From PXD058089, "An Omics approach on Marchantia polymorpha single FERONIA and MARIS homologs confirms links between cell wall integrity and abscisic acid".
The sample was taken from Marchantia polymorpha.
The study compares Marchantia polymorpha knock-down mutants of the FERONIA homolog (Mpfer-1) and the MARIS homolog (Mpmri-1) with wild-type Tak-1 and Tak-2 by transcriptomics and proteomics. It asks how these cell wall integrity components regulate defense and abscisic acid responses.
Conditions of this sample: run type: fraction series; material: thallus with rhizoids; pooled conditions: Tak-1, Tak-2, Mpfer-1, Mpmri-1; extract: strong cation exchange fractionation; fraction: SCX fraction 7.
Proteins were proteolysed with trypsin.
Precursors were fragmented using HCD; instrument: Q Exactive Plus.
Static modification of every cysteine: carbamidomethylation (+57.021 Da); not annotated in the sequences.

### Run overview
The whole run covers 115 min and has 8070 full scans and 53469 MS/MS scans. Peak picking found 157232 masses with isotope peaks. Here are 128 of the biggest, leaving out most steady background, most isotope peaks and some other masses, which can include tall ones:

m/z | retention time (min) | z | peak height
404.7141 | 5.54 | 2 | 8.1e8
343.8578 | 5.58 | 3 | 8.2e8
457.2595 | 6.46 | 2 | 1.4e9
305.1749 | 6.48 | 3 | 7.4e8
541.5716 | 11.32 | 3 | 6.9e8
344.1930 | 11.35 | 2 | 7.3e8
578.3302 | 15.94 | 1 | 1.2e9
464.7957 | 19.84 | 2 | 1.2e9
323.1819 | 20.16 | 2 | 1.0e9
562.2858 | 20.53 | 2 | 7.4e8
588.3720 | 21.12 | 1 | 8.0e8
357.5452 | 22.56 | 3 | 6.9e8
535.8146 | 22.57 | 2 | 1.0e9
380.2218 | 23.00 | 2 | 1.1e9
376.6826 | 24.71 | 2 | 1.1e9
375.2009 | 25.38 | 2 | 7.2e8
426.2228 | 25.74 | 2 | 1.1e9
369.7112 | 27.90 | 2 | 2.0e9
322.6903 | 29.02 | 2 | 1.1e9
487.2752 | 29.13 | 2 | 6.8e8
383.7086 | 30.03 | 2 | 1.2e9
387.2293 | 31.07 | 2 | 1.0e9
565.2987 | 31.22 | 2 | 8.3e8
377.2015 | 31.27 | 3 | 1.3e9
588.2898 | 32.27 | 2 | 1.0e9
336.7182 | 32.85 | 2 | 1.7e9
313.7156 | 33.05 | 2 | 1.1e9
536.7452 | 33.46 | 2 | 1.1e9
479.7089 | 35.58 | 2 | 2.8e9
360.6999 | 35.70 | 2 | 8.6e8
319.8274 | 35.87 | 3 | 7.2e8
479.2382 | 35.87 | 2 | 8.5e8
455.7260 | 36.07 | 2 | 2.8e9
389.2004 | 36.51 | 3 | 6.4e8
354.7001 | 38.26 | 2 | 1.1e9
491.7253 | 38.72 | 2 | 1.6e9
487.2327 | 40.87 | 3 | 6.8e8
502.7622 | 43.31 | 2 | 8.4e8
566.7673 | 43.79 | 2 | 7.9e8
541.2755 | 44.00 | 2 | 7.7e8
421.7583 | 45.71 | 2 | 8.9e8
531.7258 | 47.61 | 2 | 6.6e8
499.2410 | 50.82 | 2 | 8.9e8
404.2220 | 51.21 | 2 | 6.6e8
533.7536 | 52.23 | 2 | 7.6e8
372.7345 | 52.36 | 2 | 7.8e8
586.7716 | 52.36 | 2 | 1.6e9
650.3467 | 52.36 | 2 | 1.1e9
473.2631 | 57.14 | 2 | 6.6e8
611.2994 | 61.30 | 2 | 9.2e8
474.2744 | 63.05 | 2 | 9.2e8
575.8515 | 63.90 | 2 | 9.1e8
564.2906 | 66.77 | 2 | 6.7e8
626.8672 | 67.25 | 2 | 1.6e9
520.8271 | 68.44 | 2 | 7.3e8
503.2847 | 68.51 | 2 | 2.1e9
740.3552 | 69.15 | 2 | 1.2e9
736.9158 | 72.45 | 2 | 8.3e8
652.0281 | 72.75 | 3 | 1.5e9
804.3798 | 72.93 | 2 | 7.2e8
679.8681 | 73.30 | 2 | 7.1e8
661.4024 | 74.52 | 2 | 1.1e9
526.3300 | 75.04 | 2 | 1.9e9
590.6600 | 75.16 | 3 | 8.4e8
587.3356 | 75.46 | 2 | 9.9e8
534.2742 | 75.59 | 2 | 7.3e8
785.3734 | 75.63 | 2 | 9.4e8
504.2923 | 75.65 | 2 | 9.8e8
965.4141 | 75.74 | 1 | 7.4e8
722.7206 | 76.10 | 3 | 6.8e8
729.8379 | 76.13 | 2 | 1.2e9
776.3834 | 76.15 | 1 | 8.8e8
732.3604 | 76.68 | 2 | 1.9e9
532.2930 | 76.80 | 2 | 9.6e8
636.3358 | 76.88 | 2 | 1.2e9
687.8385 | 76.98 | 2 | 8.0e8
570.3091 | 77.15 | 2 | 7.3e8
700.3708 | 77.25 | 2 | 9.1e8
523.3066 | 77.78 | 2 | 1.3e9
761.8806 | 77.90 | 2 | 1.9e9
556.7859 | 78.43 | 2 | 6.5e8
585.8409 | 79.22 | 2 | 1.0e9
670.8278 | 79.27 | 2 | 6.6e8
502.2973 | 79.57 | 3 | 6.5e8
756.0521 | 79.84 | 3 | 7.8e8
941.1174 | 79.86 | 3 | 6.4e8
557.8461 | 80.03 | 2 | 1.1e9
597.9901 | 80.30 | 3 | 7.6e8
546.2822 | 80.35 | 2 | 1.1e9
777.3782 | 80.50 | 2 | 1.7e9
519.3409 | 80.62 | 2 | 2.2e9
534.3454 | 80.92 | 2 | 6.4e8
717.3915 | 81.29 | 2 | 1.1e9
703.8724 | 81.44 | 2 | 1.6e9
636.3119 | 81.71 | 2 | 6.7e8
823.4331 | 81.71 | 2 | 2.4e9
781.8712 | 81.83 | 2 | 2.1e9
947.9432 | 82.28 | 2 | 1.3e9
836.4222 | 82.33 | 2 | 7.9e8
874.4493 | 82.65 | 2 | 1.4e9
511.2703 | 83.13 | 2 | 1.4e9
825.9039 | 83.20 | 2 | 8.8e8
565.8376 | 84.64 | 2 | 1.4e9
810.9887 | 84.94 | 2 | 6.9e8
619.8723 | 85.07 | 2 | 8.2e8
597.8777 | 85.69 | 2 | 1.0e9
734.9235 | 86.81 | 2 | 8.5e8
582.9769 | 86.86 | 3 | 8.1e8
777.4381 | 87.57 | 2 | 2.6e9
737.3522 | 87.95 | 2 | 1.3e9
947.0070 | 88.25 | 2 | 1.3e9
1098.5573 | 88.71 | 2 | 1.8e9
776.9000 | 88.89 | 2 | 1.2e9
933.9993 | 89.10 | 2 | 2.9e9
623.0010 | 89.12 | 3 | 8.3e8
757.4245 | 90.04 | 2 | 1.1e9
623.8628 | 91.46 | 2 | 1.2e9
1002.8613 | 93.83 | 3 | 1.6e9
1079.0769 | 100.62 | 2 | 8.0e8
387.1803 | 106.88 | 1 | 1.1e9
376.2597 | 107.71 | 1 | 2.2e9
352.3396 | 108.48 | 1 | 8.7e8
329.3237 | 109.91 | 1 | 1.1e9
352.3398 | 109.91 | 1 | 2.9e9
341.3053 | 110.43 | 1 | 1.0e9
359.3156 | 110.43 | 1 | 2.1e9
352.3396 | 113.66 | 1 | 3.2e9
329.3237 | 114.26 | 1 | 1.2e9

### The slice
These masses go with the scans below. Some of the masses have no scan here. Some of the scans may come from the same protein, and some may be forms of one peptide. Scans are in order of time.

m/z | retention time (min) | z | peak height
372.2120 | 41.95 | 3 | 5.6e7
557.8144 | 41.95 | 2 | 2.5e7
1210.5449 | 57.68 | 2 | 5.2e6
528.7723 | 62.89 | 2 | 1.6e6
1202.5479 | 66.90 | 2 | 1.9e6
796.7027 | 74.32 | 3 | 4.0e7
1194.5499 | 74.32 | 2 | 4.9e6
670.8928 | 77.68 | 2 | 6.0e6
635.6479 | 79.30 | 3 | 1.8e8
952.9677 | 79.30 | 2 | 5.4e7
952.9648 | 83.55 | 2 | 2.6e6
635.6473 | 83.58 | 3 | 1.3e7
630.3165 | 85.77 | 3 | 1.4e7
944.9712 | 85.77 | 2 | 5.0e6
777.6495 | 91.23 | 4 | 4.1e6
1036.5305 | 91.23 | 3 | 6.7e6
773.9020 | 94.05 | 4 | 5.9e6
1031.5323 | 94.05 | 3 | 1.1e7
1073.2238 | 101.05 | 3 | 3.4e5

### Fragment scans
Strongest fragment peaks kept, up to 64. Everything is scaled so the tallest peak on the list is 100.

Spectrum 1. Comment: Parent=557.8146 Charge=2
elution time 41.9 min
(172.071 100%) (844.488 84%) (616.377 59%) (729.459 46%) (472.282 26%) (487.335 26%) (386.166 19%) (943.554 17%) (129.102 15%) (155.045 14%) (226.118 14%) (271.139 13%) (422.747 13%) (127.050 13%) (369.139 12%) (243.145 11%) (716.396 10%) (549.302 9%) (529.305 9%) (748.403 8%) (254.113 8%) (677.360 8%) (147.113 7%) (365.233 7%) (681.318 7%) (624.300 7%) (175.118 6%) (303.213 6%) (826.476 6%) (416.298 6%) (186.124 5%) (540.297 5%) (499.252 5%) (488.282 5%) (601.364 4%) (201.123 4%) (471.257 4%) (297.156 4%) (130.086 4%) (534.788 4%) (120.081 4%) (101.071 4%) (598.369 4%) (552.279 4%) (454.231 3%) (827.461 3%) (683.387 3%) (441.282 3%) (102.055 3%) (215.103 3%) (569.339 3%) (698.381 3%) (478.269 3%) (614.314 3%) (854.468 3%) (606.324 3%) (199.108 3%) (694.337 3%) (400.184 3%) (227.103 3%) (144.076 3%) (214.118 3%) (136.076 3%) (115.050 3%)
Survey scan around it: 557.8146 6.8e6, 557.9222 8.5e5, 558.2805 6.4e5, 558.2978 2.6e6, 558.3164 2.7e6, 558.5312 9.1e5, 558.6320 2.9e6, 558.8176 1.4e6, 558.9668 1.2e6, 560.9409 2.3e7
Fragment ions:
102.055 imm(E)
129.102 y1-H2O
130.086 y1-NH3
144.076 a2
147.113 y1
155.045 b2-NH3
172.071 b2
186.124 internal NV-CO
214.118 internal NV
215.103 internal VD
243.145 a3
254.113 b3-NH3
271.139 b3
303.213 y2
365.233 y6++
369.139 b4-NH3
386.166 b4
416.298 y3
422.747 y7++
471.257 a5
472.282 y8++
487.335 y4
499.252 b5
529.305 y9++
549.302 precursor-NH3++
598.369 y5-H2O
616.377 y5
681.318 b7-H2O
729.459 y6
826.476 y7-H2O
827.461 y7-NH3
844.488 y7
943.554 y8
What it could be:
1. GNVDIEALRK [secure, 99%]
Likely interfering peptide: KAGAIGANNQAAQSMLK, charge 3, m/z 558.30; its peaks: b5 441.282, y4 478.269, b7 569.339, y5 606.324, y6 677.360, b8 683.387, y7 748.403

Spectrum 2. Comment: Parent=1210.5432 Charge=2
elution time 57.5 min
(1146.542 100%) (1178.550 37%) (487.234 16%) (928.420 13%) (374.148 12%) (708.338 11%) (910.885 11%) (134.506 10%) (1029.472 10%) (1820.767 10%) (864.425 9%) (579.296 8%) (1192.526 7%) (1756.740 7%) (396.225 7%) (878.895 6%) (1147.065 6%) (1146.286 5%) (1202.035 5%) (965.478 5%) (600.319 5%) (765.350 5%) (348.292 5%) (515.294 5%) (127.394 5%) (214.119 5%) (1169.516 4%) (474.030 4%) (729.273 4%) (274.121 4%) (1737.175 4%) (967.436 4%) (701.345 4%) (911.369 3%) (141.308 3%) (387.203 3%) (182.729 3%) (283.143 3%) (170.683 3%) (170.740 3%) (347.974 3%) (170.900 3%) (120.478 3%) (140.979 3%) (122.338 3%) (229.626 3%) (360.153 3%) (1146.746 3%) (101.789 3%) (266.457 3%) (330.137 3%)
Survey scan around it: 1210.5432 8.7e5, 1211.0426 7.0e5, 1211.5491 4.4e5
Fragment ions:
214.119 b2
374.148 b3
487.234 b4
600.319 b5
729.273 y6
878.895 y18-CH4SO++
910.885 y18++
967.436 y19++
1178.550 precursor-CH4SO++
1202.035 precursor-NH3++
1820.767 y18
What it could be:
1. NVCIIPTSAHGTNPASAAM[+15.9949]CGM[+15.9949]K [uncertain, 60%]

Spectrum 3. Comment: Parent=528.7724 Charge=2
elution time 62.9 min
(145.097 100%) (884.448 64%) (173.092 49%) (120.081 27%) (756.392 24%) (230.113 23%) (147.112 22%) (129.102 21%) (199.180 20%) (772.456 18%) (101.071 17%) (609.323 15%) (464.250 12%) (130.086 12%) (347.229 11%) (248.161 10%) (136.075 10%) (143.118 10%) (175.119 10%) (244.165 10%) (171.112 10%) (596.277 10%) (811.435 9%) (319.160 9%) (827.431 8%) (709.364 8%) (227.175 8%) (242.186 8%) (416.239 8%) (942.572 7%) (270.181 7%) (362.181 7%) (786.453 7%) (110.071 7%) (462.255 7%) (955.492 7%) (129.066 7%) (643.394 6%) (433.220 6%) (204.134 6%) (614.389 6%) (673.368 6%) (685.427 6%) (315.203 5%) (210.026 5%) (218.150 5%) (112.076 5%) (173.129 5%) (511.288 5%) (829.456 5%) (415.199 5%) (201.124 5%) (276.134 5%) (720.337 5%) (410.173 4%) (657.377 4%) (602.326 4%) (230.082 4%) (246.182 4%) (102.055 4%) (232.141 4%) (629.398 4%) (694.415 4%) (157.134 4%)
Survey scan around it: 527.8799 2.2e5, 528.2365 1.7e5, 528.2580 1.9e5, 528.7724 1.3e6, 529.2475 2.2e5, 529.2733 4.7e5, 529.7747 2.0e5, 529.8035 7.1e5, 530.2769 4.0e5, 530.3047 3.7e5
Fragment ions:
101.071 internal AG-CO
120.081 imm(F)
129.066 internal AG
129.102 y1-H2O
130.086 y1-NH3
145.097 a2
147.112 y1
173.092 b2
173.129 internal TV-CO
201.124 internal TV
230.113 b3
246.182 y2
276.134 internal GAF
347.229 y3
410.173 internal FFD
462.255 y4
609.323 y5
756.392 y6
827.431 y7
884.448 y8
955.492 y9
What it could be:
1. TAGAFFDTVK [secure, 99%]

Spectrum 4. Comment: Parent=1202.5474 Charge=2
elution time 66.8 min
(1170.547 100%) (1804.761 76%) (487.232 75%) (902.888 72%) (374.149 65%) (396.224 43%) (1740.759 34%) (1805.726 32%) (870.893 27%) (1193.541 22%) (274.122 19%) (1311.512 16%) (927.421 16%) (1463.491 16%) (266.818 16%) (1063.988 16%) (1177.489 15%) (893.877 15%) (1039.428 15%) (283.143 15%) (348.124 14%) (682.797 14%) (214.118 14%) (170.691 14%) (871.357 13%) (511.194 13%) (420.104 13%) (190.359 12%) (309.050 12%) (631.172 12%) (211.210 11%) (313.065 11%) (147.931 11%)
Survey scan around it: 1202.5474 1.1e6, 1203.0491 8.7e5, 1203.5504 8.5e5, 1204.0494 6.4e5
Fragment ions:
214.118 b2
274.122 internal CI
374.149 b3
487.232 b4
511.194 y4
870.893 y18-CH4SO++
871.357 y8
893.877 y18-H2O++
902.888 y18++
1039.428 y10
1170.547 precursor-CH4SO++
1193.541 precursor-H2O++
1804.761 y18
What it could be:
1. NVCIIPTSAHGTNPASAAMCGM[+15.9949]K [favoured, 80%]
2. NVCIIPTSAHGTNPASAAM[+15.9949]CGMK [outside chance, 10%]

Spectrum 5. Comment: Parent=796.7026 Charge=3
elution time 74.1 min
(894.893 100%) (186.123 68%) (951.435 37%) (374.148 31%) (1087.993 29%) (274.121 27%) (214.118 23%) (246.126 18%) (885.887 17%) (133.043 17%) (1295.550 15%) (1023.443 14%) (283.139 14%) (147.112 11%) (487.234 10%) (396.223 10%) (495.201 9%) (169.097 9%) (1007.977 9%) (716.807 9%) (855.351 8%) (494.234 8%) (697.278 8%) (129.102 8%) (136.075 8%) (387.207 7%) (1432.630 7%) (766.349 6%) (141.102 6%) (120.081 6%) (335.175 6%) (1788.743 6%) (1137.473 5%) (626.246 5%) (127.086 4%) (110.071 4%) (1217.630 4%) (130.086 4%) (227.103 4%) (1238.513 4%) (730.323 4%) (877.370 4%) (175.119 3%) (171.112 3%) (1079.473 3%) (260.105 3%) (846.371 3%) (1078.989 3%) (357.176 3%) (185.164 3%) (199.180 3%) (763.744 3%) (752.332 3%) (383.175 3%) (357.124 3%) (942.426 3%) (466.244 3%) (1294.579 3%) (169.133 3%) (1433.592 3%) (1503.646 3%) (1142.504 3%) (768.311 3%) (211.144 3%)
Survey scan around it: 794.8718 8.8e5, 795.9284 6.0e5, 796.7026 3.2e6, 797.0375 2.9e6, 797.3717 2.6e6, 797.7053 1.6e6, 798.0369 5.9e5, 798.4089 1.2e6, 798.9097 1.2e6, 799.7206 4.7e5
Fragment ions:
110.071 imm(H)
129.102 y1-H2O
130.086 y1-NH3
133.043 imm(C(cam))
141.102 internal PA-CO
147.112 y1
169.097 internal PA
186.123 a2
211.144 internal IP
214.118 b2
246.126 internal CI-CO
260.105 internal VC
274.121 internal CI
283.139 internal NPA
335.175 y3
357.124 b3-NH3
357.176 internal PTSA
374.148 b3
387.207 internal CII
487.234 b4
494.234 internal PTSAH
495.201 y4
626.246 y5
697.278 y6
716.807 y14++
752.332 y15++
768.311 y7
846.371 y17++
855.351 y8
885.887 y18-H2O++
894.893 y18++
942.426 y19-H2O++
951.435 y19++
1007.977 y20++
1023.443 y10
1078.989 y21-H2O++
1079.473 y21-NH3++
1087.993 y21++
1137.473 y11
1238.513 y12
1295.550 y13
1503.646 y15
What it could be:
1. NVCIIPTSAHGTNPASAAMCGMK [secure, 99%]

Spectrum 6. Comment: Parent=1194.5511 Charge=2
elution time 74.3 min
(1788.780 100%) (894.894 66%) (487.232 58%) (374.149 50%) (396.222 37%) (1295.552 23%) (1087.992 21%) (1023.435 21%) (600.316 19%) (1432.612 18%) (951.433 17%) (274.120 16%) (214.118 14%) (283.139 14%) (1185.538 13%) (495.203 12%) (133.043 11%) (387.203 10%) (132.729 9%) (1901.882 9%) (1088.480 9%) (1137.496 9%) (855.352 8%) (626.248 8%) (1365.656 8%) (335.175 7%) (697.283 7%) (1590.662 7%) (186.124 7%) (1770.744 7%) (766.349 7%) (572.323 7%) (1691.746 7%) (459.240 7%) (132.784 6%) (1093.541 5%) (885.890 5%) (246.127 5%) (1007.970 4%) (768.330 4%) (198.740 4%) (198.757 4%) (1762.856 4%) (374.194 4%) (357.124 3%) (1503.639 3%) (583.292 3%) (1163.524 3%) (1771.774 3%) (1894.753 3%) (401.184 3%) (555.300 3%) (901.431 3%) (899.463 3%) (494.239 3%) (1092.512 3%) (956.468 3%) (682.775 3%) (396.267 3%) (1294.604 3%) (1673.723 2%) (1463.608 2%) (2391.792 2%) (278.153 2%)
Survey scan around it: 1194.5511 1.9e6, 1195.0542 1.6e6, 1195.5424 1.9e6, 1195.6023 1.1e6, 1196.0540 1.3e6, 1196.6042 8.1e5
Same neutral mass as scan 5, in a different charge state and at about the same time. Recurring here: that scan's y10, y11, y13, y15, y18++, y19++, y20++ and y21++.
Fragment ions:
133.043 imm(C(cam))
186.124 a2
214.118 b2
246.127 internal CI-CO
274.120 internal CI
278.153 y2
283.139 internal NPA
335.175 y3
357.124 b3-NH3
374.149 b3
387.203 internal CII
459.240 a4
487.232 b4
494.239 internal PTSAH
495.203 y4
572.323 a5
583.292 b5-NH3
600.316 b5
626.248 y5
697.283 y6
768.330 y7
855.352 y8
885.890 y18-H2O++
894.894 y18++
951.433 y19++
1007.970 y20++
1023.435 y10
1087.992 y21++
1093.541 b10
1137.496 y11
1185.538 precursor-H2O++
1295.552 y13
1365.656 b13
1432.612 y14
1503.639 y15
1590.662 y16
1673.723 y17-H2O
1691.746 y17
1762.856 b18
1770.744 y18-H2O
1771.774 y18-NH3
1788.780 y18
1901.882 y19
What it could be:
1. NVCIIPTSAHGTNPASAAMCGMK [secure, 99%]

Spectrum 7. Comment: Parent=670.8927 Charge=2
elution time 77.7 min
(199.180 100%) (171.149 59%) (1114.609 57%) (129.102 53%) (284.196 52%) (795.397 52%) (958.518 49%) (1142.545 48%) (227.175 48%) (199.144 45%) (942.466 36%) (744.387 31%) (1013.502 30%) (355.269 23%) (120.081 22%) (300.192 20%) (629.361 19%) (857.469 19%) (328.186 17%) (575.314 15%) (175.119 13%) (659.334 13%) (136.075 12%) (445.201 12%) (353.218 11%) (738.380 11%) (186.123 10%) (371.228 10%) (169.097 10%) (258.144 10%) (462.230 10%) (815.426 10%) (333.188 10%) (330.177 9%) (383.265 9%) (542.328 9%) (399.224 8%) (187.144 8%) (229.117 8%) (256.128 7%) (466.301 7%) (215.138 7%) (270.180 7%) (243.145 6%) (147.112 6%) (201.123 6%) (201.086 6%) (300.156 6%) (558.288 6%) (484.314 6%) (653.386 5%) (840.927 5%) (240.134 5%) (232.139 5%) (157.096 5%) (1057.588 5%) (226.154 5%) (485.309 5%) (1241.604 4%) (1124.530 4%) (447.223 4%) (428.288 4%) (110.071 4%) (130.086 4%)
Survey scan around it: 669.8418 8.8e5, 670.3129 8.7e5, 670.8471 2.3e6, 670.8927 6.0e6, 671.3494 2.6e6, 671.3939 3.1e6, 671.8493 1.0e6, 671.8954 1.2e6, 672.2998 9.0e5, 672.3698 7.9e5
Fragment ions:
199.180 a2
227.175 b2
240.134 internal GVT-H2O
243.145 internal GGK
258.144 internal GVT
270.180 internal IGV
284.196 b3
300.192 y3
330.177 internal SGGK
355.269 a4
371.228 internal IGVT
383.265 b4
428.288 y4
466.301 b5-H2O
484.314 b5
485.309 y5
542.328 y6
629.361 y7
744.387 y8
857.469 y9
958.518 y10
1057.588 y11
1114.609 y12
What it could be:
1. IIGVTIDSGGKPAL [secure, 99%]

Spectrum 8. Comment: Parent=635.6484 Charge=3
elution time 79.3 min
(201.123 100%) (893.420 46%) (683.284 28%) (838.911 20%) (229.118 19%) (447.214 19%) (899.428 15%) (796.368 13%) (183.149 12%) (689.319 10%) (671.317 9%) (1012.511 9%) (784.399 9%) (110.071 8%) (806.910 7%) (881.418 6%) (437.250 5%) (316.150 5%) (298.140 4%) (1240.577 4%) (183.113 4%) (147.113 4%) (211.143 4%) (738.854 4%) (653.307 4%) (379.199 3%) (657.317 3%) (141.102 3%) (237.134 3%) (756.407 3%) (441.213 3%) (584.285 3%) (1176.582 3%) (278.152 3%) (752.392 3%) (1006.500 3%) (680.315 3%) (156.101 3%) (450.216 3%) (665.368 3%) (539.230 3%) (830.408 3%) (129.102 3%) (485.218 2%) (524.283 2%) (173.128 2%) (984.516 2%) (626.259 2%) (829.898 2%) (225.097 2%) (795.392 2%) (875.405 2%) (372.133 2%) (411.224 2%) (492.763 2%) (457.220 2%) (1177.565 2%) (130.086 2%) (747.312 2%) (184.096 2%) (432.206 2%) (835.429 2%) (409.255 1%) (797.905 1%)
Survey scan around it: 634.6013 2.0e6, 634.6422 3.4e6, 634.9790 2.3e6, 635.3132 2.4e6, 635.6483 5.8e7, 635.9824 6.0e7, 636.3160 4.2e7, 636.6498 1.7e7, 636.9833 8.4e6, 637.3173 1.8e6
Fragment ions:
110.071 imm(H)
129.102 y1-H2O
130.086 y1-NH3
147.113 y1
183.149 internal IP-CO
201.123 a2
211.143 internal IP
225.097 internal HS
229.118 b2
237.134 internal VH
278.152 y2
298.140 b3-H2O
316.150 b3
372.133 internal HSM[+15.9949]
379.199 y3
411.224 b4-H2O
437.250 internal SLVH
441.213 b8-H2O++
447.214 y8++
450.216 b8++
485.218 internal HSM[+15.9949]I
539.230 y4
626.259 y5
657.317 y12-CH4SO++
680.315 y12-H2O++
683.284 y6
689.319 y12++
738.854 y13++
752.392 b7
795.392 y14++
796.368 y7
806.910 y15-CH4SO++
829.898 y15-H2O++
835.429 b8-CH4SO
838.911 y15++
875.405 y8-H2O
881.418 b8-H2O
893.420 y8
899.428 b8
984.516 a9
1006.500 y9
1012.511 b9
1240.577 y11
What it could be:
1. DLSLVHSM[+15.9949]IPLGSCTMK [secure, 99%]

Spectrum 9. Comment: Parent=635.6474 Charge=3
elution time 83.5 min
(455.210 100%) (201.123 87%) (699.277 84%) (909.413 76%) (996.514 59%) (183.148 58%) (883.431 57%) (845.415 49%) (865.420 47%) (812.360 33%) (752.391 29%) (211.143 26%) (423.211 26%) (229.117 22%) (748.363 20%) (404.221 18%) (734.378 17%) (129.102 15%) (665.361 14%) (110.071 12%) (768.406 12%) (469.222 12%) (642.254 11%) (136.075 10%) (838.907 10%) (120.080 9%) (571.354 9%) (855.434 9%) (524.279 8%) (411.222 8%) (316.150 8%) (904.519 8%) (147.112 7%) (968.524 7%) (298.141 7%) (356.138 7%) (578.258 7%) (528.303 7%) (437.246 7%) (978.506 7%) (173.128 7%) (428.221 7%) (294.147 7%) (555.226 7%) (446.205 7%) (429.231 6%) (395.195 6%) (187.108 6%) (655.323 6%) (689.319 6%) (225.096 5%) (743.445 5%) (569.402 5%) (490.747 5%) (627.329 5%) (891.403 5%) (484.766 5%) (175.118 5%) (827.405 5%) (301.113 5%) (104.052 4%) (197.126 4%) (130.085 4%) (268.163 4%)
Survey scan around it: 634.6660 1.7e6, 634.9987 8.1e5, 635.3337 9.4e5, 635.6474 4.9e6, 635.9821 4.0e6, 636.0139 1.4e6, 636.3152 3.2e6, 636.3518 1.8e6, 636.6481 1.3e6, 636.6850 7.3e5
The same precursor as scan 8, but 4 min later. A modification may sit on another residue here, which would move the fragments between the two sites. The peaks in common include that scan's b2, b3, b7, y1, y12++ and y15++.
Fragment ions:
104.052 imm(M)
110.071 imm(H)
129.102 y1-H2O
130.085 y1-NH3
147.112 y1
183.148 internal IP-CO
201.123 a2
211.143 internal IP
225.096 internal HS
229.117 b2
268.163 internal PLG
294.147 y2
298.141 b3-H2O
316.150 b3
356.138 internal HSM
395.195 y3
411.222 b4-H2O
423.211 y8-CH4SO++
429.231 b4
437.246 internal SLVH
446.205 y8-H2O++
455.210 y8++
469.222 internal HSMI
528.303 b5
555.226 y4
578.258 y5-CH4SO
642.254 y5
665.361 b6
689.319 y12++
699.277 y6
734.378 b7-H2O
748.363 y7-CH4SO
752.391 b7
812.360 y7
838.907 y15++
845.415 y8-CH4SO
855.434 a8
865.420 b8-H2O
883.431 b8
891.403 y8-H2O
909.413 y8
968.524 a9
978.506 b9-H2O
996.514 b9
What it could be:
1. DLSLVHSMIPLGSCTM[+15.9949]K [secure, 99%]

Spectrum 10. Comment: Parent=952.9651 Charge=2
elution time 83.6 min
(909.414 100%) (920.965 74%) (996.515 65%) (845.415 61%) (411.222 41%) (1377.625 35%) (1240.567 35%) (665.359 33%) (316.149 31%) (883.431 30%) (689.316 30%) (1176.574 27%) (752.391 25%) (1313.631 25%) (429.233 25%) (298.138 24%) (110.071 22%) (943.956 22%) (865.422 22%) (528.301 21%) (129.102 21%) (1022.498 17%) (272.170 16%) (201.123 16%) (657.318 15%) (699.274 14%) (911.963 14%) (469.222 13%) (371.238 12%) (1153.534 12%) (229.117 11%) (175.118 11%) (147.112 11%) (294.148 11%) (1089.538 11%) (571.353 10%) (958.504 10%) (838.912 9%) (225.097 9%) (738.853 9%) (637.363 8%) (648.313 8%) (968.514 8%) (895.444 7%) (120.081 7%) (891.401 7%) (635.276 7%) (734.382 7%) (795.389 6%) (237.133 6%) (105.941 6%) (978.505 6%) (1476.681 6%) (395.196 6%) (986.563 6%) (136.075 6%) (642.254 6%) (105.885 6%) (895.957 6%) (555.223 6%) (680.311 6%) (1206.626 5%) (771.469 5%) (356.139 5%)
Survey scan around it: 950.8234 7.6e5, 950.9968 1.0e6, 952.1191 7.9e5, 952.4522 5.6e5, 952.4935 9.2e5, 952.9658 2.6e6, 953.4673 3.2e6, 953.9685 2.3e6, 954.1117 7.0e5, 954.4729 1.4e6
Same neutral mass as scan 9, in a different charge state and at about the same time. Recurring here: scan 9's y2, y3, y4, y5, y6, y8, y12++ and y15++.
Fragment ions:
110.071 imm(H)
129.102 y1-H2O
147.112 y1
201.123 a2
225.097 internal HS
229.117 b2
237.133 internal VH
294.148 y2
298.138 b3-H2O
316.149 b3
356.139 internal HSM
395.196 y3
411.222 b4-H2O
429.233 b4
469.222 internal HSMI
528.301 b5
555.223 y4
635.276 y6-CH4SO
637.363 a6
642.254 y5
657.318 y12-CH4SO++
665.359 b6
680.311 y12-H2O++
689.316 y12++
699.274 y6
734.382 b7-H2O
738.853 y13++
752.391 b7
795.389 y14++
838.912 y15++
845.415 y8-CH4SO
865.422 b8-H2O
883.431 b8
891.401 y8-H2O
895.444 y16++
909.414 y8
920.965 precursor-CH4SO++
943.956 precursor-H2O++
958.504 y9-CH4SO
968.514 a9
978.505 b9-H2O
996.515 b9
1022.498 y9
1089.538 y10-CH4SO
1153.534 y10
1176.574 y11-CH4SO
1240.567 y11
1313.631 y12-CH4SO
1377.625 y12
1476.681 y13
What it could be:
1. DLSLVHSMIPLGSCTM[+15.9949]K [secure, 99%]

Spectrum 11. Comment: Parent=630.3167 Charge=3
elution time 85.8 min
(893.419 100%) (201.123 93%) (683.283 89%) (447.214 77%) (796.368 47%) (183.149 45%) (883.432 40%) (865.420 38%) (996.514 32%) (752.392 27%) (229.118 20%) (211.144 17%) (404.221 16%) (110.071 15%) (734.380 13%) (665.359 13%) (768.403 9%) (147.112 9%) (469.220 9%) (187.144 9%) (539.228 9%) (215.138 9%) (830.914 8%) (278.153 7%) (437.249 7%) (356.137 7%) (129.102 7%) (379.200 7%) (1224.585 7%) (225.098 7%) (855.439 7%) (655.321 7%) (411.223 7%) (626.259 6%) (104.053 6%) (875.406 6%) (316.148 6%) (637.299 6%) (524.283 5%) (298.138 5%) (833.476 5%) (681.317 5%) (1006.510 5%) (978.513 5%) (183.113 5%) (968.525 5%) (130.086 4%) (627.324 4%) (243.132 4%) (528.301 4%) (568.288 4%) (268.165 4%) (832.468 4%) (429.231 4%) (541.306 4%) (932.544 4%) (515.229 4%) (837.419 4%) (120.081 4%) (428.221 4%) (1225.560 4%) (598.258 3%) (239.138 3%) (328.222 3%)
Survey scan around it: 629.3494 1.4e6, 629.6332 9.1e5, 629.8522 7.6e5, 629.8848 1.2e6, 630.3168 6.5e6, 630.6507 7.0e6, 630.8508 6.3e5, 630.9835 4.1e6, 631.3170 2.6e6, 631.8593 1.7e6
Compared with scan 10, the neutral mass is about 15.99 Da lighter. Shared peaks include that scan's b3, b4, b5, b6, b7, b8, b9 and y1. Shifted by that mass: that scan's y2 to 278.153, y3 to 379.200, y4 to 539.228, y5 to 626.259, y6 to 683.283.
Fragment ions:
104.053 imm(M)
110.071 imm(H)
129.102 y1-H2O
130.086 y1-NH3
147.112 y1
183.149 internal IP-CO
201.123 a2
211.144 internal IP
225.098 internal HS
229.118 b2
268.165 internal PLG
278.153 y2
298.138 b3-H2O
316.148 b3
356.137 internal HSM
379.200 y3
411.223 b4-H2O
429.231 b4
437.249 internal SLVH
447.214 y8++
469.220 internal HSMI
515.229 internal PLGSC
528.301 b5
539.228 y4
626.259 y5
665.359 b6
681.317 y12++
683.283 y6
734.380 b7-H2O
752.392 b7
796.368 y7
830.914 y15++
855.439 a8
865.420 b8-H2O
875.406 y8-H2O
883.432 b8
893.419 y8
968.525 a9
978.513 b9-H2O
996.514 b9
1006.510 y9
1224.585 y11
What it could be:
1. DLSLVHSMIPLGSCTMK [secure, 99%]

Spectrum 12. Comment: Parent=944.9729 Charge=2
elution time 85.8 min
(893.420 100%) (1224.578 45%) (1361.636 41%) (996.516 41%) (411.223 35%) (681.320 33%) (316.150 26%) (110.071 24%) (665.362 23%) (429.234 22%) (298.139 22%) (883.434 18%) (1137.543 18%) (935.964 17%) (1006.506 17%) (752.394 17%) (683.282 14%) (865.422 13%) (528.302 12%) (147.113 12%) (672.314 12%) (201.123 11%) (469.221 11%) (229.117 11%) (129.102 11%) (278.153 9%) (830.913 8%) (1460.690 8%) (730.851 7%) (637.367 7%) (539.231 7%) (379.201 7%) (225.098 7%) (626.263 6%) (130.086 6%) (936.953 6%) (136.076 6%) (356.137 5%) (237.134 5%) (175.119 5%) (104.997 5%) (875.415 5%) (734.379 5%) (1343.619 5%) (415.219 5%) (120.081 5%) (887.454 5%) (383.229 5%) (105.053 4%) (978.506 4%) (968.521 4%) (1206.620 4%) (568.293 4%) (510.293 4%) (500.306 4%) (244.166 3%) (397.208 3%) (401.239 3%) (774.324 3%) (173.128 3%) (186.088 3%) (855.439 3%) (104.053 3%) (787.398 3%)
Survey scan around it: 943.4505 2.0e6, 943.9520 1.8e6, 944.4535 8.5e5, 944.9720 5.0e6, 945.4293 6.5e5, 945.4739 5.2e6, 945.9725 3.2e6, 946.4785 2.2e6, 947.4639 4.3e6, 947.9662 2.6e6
The same neutral mass as scan 11, in a different charge state and at about the same time. Shared peaks include that scan's y4, y5, y6, y8, y9, y11, y12++ and y15++.
Fragment ions:
104.053 imm(M)
110.071 imm(H)
129.102 y1-H2O
130.086 y1-NH3
147.113 y1
201.123 a2
225.098 internal HS
229.117 b2
237.134 internal VH
278.153 y2
298.139 b3-H2O
316.150 b3
356.137 internal HSM
379.201 y3
401.239 a4
411.223 b4-H2O
429.234 b4
469.221 internal HSMI
500.306 a5
510.293 b5-H2O
528.302 b5
539.231 y4
626.263 y5
637.367 a6
665.362 b6
672.314 y12-H2O++
681.320 y12++
683.282 y6
730.851 y13++
734.379 b7-H2O
752.394 b7
787.398 y14++
830.913 y15++
855.439 a8
865.422 b8-H2O
875.415 y8-H2O
883.434 b8
887.454 y16++
893.420 y8
935.964 precursor-H2O++
968.521 a9
978.506 b9-H2O
996.516 b9
1006.506 y9
1137.543 y10
1224.578 y11
1343.619 y12-H2O
1361.636 y12
What it could be:
1. DLSLVHSMIPLGSCTMK [secure, 99%]

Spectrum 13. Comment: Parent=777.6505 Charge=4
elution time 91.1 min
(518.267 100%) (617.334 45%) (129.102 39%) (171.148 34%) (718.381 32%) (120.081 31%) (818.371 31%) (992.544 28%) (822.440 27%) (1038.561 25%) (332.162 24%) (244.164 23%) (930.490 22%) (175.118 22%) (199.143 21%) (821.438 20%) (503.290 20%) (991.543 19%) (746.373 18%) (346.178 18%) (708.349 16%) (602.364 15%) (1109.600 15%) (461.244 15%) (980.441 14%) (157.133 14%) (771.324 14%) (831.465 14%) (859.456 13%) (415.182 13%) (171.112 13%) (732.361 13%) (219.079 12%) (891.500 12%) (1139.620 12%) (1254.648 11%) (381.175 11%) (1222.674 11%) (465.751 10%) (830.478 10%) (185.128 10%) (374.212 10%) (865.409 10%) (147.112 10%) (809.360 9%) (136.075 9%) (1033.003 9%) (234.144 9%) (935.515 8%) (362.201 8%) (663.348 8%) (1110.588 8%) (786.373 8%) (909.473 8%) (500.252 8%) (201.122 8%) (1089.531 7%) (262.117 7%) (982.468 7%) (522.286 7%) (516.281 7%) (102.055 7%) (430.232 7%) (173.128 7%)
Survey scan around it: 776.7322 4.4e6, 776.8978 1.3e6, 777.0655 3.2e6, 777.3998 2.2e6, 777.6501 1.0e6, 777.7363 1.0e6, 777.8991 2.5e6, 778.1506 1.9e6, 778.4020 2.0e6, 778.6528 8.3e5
Fragment ions:
102.055 imm(E)
120.081 imm(F)
157.133 internal LA-CO
171.148 a2
173.128 internal SL-CO
175.118 y1
185.128 internal LA
199.143 b2
201.122 internal SL
219.079 internal M[+15.9949]A
346.178 b3
374.212 y3
381.175 internal PPGE
461.244 y4
500.252 b5-H2O
518.267 b5
617.334 y6
718.381 y7
746.373 b7
786.373 y16-CH4SO++
809.360 y16-H2O++
818.371 y16++
831.465 a8
859.456 b8
865.409 y8
930.490 b9
980.441 y9
982.468 y19++
1033.003 y20++
1089.531 y21++
What it could be:
1. VVM[+15.9949]ATDLLALTSLKPPGEFGADM[+15.9949]TVGSAQR [secure, 99%]

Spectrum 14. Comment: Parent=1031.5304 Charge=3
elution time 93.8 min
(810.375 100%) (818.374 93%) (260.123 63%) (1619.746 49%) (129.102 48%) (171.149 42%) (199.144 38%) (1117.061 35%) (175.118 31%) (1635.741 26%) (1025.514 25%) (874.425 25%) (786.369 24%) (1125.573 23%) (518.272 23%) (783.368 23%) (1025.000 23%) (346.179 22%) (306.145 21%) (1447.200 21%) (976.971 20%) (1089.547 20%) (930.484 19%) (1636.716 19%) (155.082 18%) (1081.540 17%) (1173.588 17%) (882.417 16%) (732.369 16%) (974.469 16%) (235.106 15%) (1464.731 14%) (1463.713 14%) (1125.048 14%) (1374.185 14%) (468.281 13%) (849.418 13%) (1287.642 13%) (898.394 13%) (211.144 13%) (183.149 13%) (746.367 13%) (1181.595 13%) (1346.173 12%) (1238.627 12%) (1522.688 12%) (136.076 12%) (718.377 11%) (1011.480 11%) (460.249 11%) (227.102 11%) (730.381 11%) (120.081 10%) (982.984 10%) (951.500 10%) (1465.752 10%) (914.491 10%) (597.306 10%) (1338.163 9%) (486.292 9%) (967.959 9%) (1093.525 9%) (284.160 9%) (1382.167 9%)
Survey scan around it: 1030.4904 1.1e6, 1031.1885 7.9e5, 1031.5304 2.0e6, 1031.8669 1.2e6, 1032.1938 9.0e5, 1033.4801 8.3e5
Fragment ions:
120.081 imm(F)
155.082 internal PG
171.149 a2
175.118 y1
199.144 b2
346.179 b3
518.272 b5
718.377 y7
746.367 b7
810.375 y16++
849.418 y8
874.425 y17++
930.484 b9
974.469 y19++
1025.000 y20++
1025.514 precursor-NH3+++
1081.540 y21++
1117.061 y22++
1173.588 y23++
1287.642 b25++
1338.163 y26++
1447.200 y28++
1522.688 y15
1619.746 y16
What it could be:
1. VVM[+15.9949]ATDLLALTSLKPPGEFGADMTVGSAQR isolated at M+1 [secure, 99%]

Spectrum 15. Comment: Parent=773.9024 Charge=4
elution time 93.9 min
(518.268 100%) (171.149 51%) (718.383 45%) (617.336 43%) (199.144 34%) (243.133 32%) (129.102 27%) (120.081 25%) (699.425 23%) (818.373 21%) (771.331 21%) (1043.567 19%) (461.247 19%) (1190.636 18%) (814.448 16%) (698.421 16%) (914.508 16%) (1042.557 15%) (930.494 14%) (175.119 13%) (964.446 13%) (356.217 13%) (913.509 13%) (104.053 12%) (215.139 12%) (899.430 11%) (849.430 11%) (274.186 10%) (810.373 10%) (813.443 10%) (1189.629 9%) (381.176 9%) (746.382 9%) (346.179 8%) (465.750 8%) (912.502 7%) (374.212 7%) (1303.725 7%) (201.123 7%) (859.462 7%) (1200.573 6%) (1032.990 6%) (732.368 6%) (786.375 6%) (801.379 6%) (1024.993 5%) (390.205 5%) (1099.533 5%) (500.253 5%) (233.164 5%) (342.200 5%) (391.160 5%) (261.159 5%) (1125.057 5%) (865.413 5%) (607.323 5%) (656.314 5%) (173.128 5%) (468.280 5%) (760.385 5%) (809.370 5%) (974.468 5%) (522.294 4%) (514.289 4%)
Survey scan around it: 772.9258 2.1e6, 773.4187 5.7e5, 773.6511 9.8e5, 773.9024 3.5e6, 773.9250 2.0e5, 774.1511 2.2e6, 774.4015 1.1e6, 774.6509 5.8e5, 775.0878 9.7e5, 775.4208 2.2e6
Fragment ions:
104.053 imm(M)
120.081 imm(F)
171.149 a2
173.128 internal SL-CO
175.119 y1
199.144 b2
201.123 internal SL
215.139 internal LT
342.200 internal DLL
346.179 b3
374.212 y3
381.176 internal PPGE
391.160 internal GEFG
461.247 y4
500.253 b5-H2O
518.268 b5
617.336 y6
718.383 y7
746.382 b7
801.379 y16-H2O++
810.373 y16++
849.430 y8
859.462 b8
865.413 y17-H2O++
912.502 b9-H2O
913.509 b9-H2O isotope
930.494 b9
964.446 y9
974.468 y19++
1024.993 y20++
1043.567 b10
What it could be:
1. VVM[+15.9949]ATDLLALTSLKPPGEFGADMTVGSAQR isolated at M+1 [secure, 99%]

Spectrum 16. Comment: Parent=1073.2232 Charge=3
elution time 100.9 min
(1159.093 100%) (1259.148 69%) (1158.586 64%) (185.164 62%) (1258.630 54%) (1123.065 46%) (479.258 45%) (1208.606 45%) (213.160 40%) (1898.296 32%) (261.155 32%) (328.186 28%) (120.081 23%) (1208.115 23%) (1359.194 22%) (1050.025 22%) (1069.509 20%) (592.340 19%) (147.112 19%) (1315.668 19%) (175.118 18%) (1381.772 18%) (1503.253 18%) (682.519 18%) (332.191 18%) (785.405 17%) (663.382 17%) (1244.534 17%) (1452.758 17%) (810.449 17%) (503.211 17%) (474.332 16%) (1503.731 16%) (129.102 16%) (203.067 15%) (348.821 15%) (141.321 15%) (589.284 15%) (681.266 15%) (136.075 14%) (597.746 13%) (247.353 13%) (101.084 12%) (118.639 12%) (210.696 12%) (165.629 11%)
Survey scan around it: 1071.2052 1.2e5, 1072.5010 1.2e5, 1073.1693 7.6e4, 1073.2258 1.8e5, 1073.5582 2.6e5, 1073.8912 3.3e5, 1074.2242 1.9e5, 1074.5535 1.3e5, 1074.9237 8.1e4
Fragment ions:
120.081 imm(F)
129.102 y1-H2O
147.112 y1
185.164 a2
203.067 internal DS
213.160 b2
261.155 y3
328.186 b3
332.191 y4
479.258 y5
589.284 b6
592.340 y6
663.382 y7
785.405 b8-H2O
810.449 y8
1123.065 y21++
1158.586 y22++
1159.093 y22++ isotope
1208.115 y23++
1208.606 y23++ isotope
1258.630 y24++
1503.253 y29++
What it could be:
1. VLDSSSLTVAFDETTSIADVDKLFAIFAGGK [probable, 90%]

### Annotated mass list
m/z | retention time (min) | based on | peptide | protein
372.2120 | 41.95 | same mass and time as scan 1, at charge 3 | GNVDIEALRK | Glycine cleavage system P protein (A0A176W5Y8)
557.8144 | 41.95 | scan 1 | GNVDIEALRK | Glycine cleavage system P protein (A0A176W5Y8)
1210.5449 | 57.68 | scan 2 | NVCIIPTSAHGTNPASAAM[+15.9949]CGM[+15.9949]K (uncertain) | Glycine cleavage system P protein (A0A176W5Y8), if the peptide is right
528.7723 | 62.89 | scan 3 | TAGAFFDTVK | Glycine cleavage system P protein (A0A176W5Y8)
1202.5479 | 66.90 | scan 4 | NVCIIPTSAHGTNPASAAMCGM[+15.9949]K (site uncertain) | Glycine cleavage system P protein (A0A176W5Y8)
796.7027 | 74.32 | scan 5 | NVCIIPTSAHGTNPASAAMCGMK | Glycine cleavage system P protein (A0A176W5Y8)
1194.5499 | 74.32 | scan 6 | NVCIIPTSAHGTNPASAAMCGMK | Glycine cleavage system P protein (A0A176W5Y8)
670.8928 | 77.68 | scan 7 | IIGVTIDSGGKPAL | Glycine cleavage system P protein (A0A176W5Y8)
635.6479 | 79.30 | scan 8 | DLSLVHSM[+15.9949]IPLGSCTMK | Glycine cleavage system P protein (A0A176W5Y8)
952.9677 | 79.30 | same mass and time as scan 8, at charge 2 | DLSLVHSM[+15.9949]IPLGSCTMK | Glycine cleavage system P protein (A0A176W5Y8)
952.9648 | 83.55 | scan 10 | DLSLVHSMIPLGSCTM[+15.9949]K | Glycine cleavage system P protein (A0A176W5Y8)
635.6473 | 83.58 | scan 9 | DLSLVHSMIPLGSCTM[+15.9949]K | Glycine cleavage system P protein (A0A176W5Y8)
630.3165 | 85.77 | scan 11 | DLSLVHSMIPLGSCTMK | Glycine cleavage system P protein (A0A176W5Y8)
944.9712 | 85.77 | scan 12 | DLSLVHSMIPLGSCTMK | Glycine cleavage system P protein (A0A176W5Y8)
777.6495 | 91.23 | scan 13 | VVM[+15.9949]ATDLLALTSLKPPGEFGADM[+15.9949]TVGSAQR | Glycine cleavage system P protein (A0A176W5Y8)
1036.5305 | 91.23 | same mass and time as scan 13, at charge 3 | VVM[+15.9949]ATDLLALTSLKPPGEFGADM[+15.9949]TVGSAQR | Glycine cleavage system P protein (A0A176W5Y8)
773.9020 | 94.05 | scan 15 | VVM[+15.9949]ATDLLALTSLKPPGEFGADMTVGSAQR isolated at M+1 | Glycine cleavage system P protein (A0A176W5Y8)
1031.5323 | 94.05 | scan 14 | VVM[+15.9949]ATDLLALTSLKPPGEFGADMTVGSAQR isolated at M+1 | Glycine cleavage system P protein (A0A176W5Y8)
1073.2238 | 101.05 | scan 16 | VLDSSSLTVAFDETTSIADVDKLFAIFAGGK | Glycine cleavage system P protein (A0A176W5Y8)

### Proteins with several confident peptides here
- Scans 1, 3, 4, 5, 6, 7, 8, 9, 10, 11, 12, 13, 14, 15 and 16: 7 peptides of Glycine cleavage system P protein (AXG93_1062s1130, A0A176W5Y8). These scans cover residues 314-343, 372-385, 455-464, 488-518, 571-587, 668-690 and 700-709 of its 1043 residues. Scan 2 may belong here too.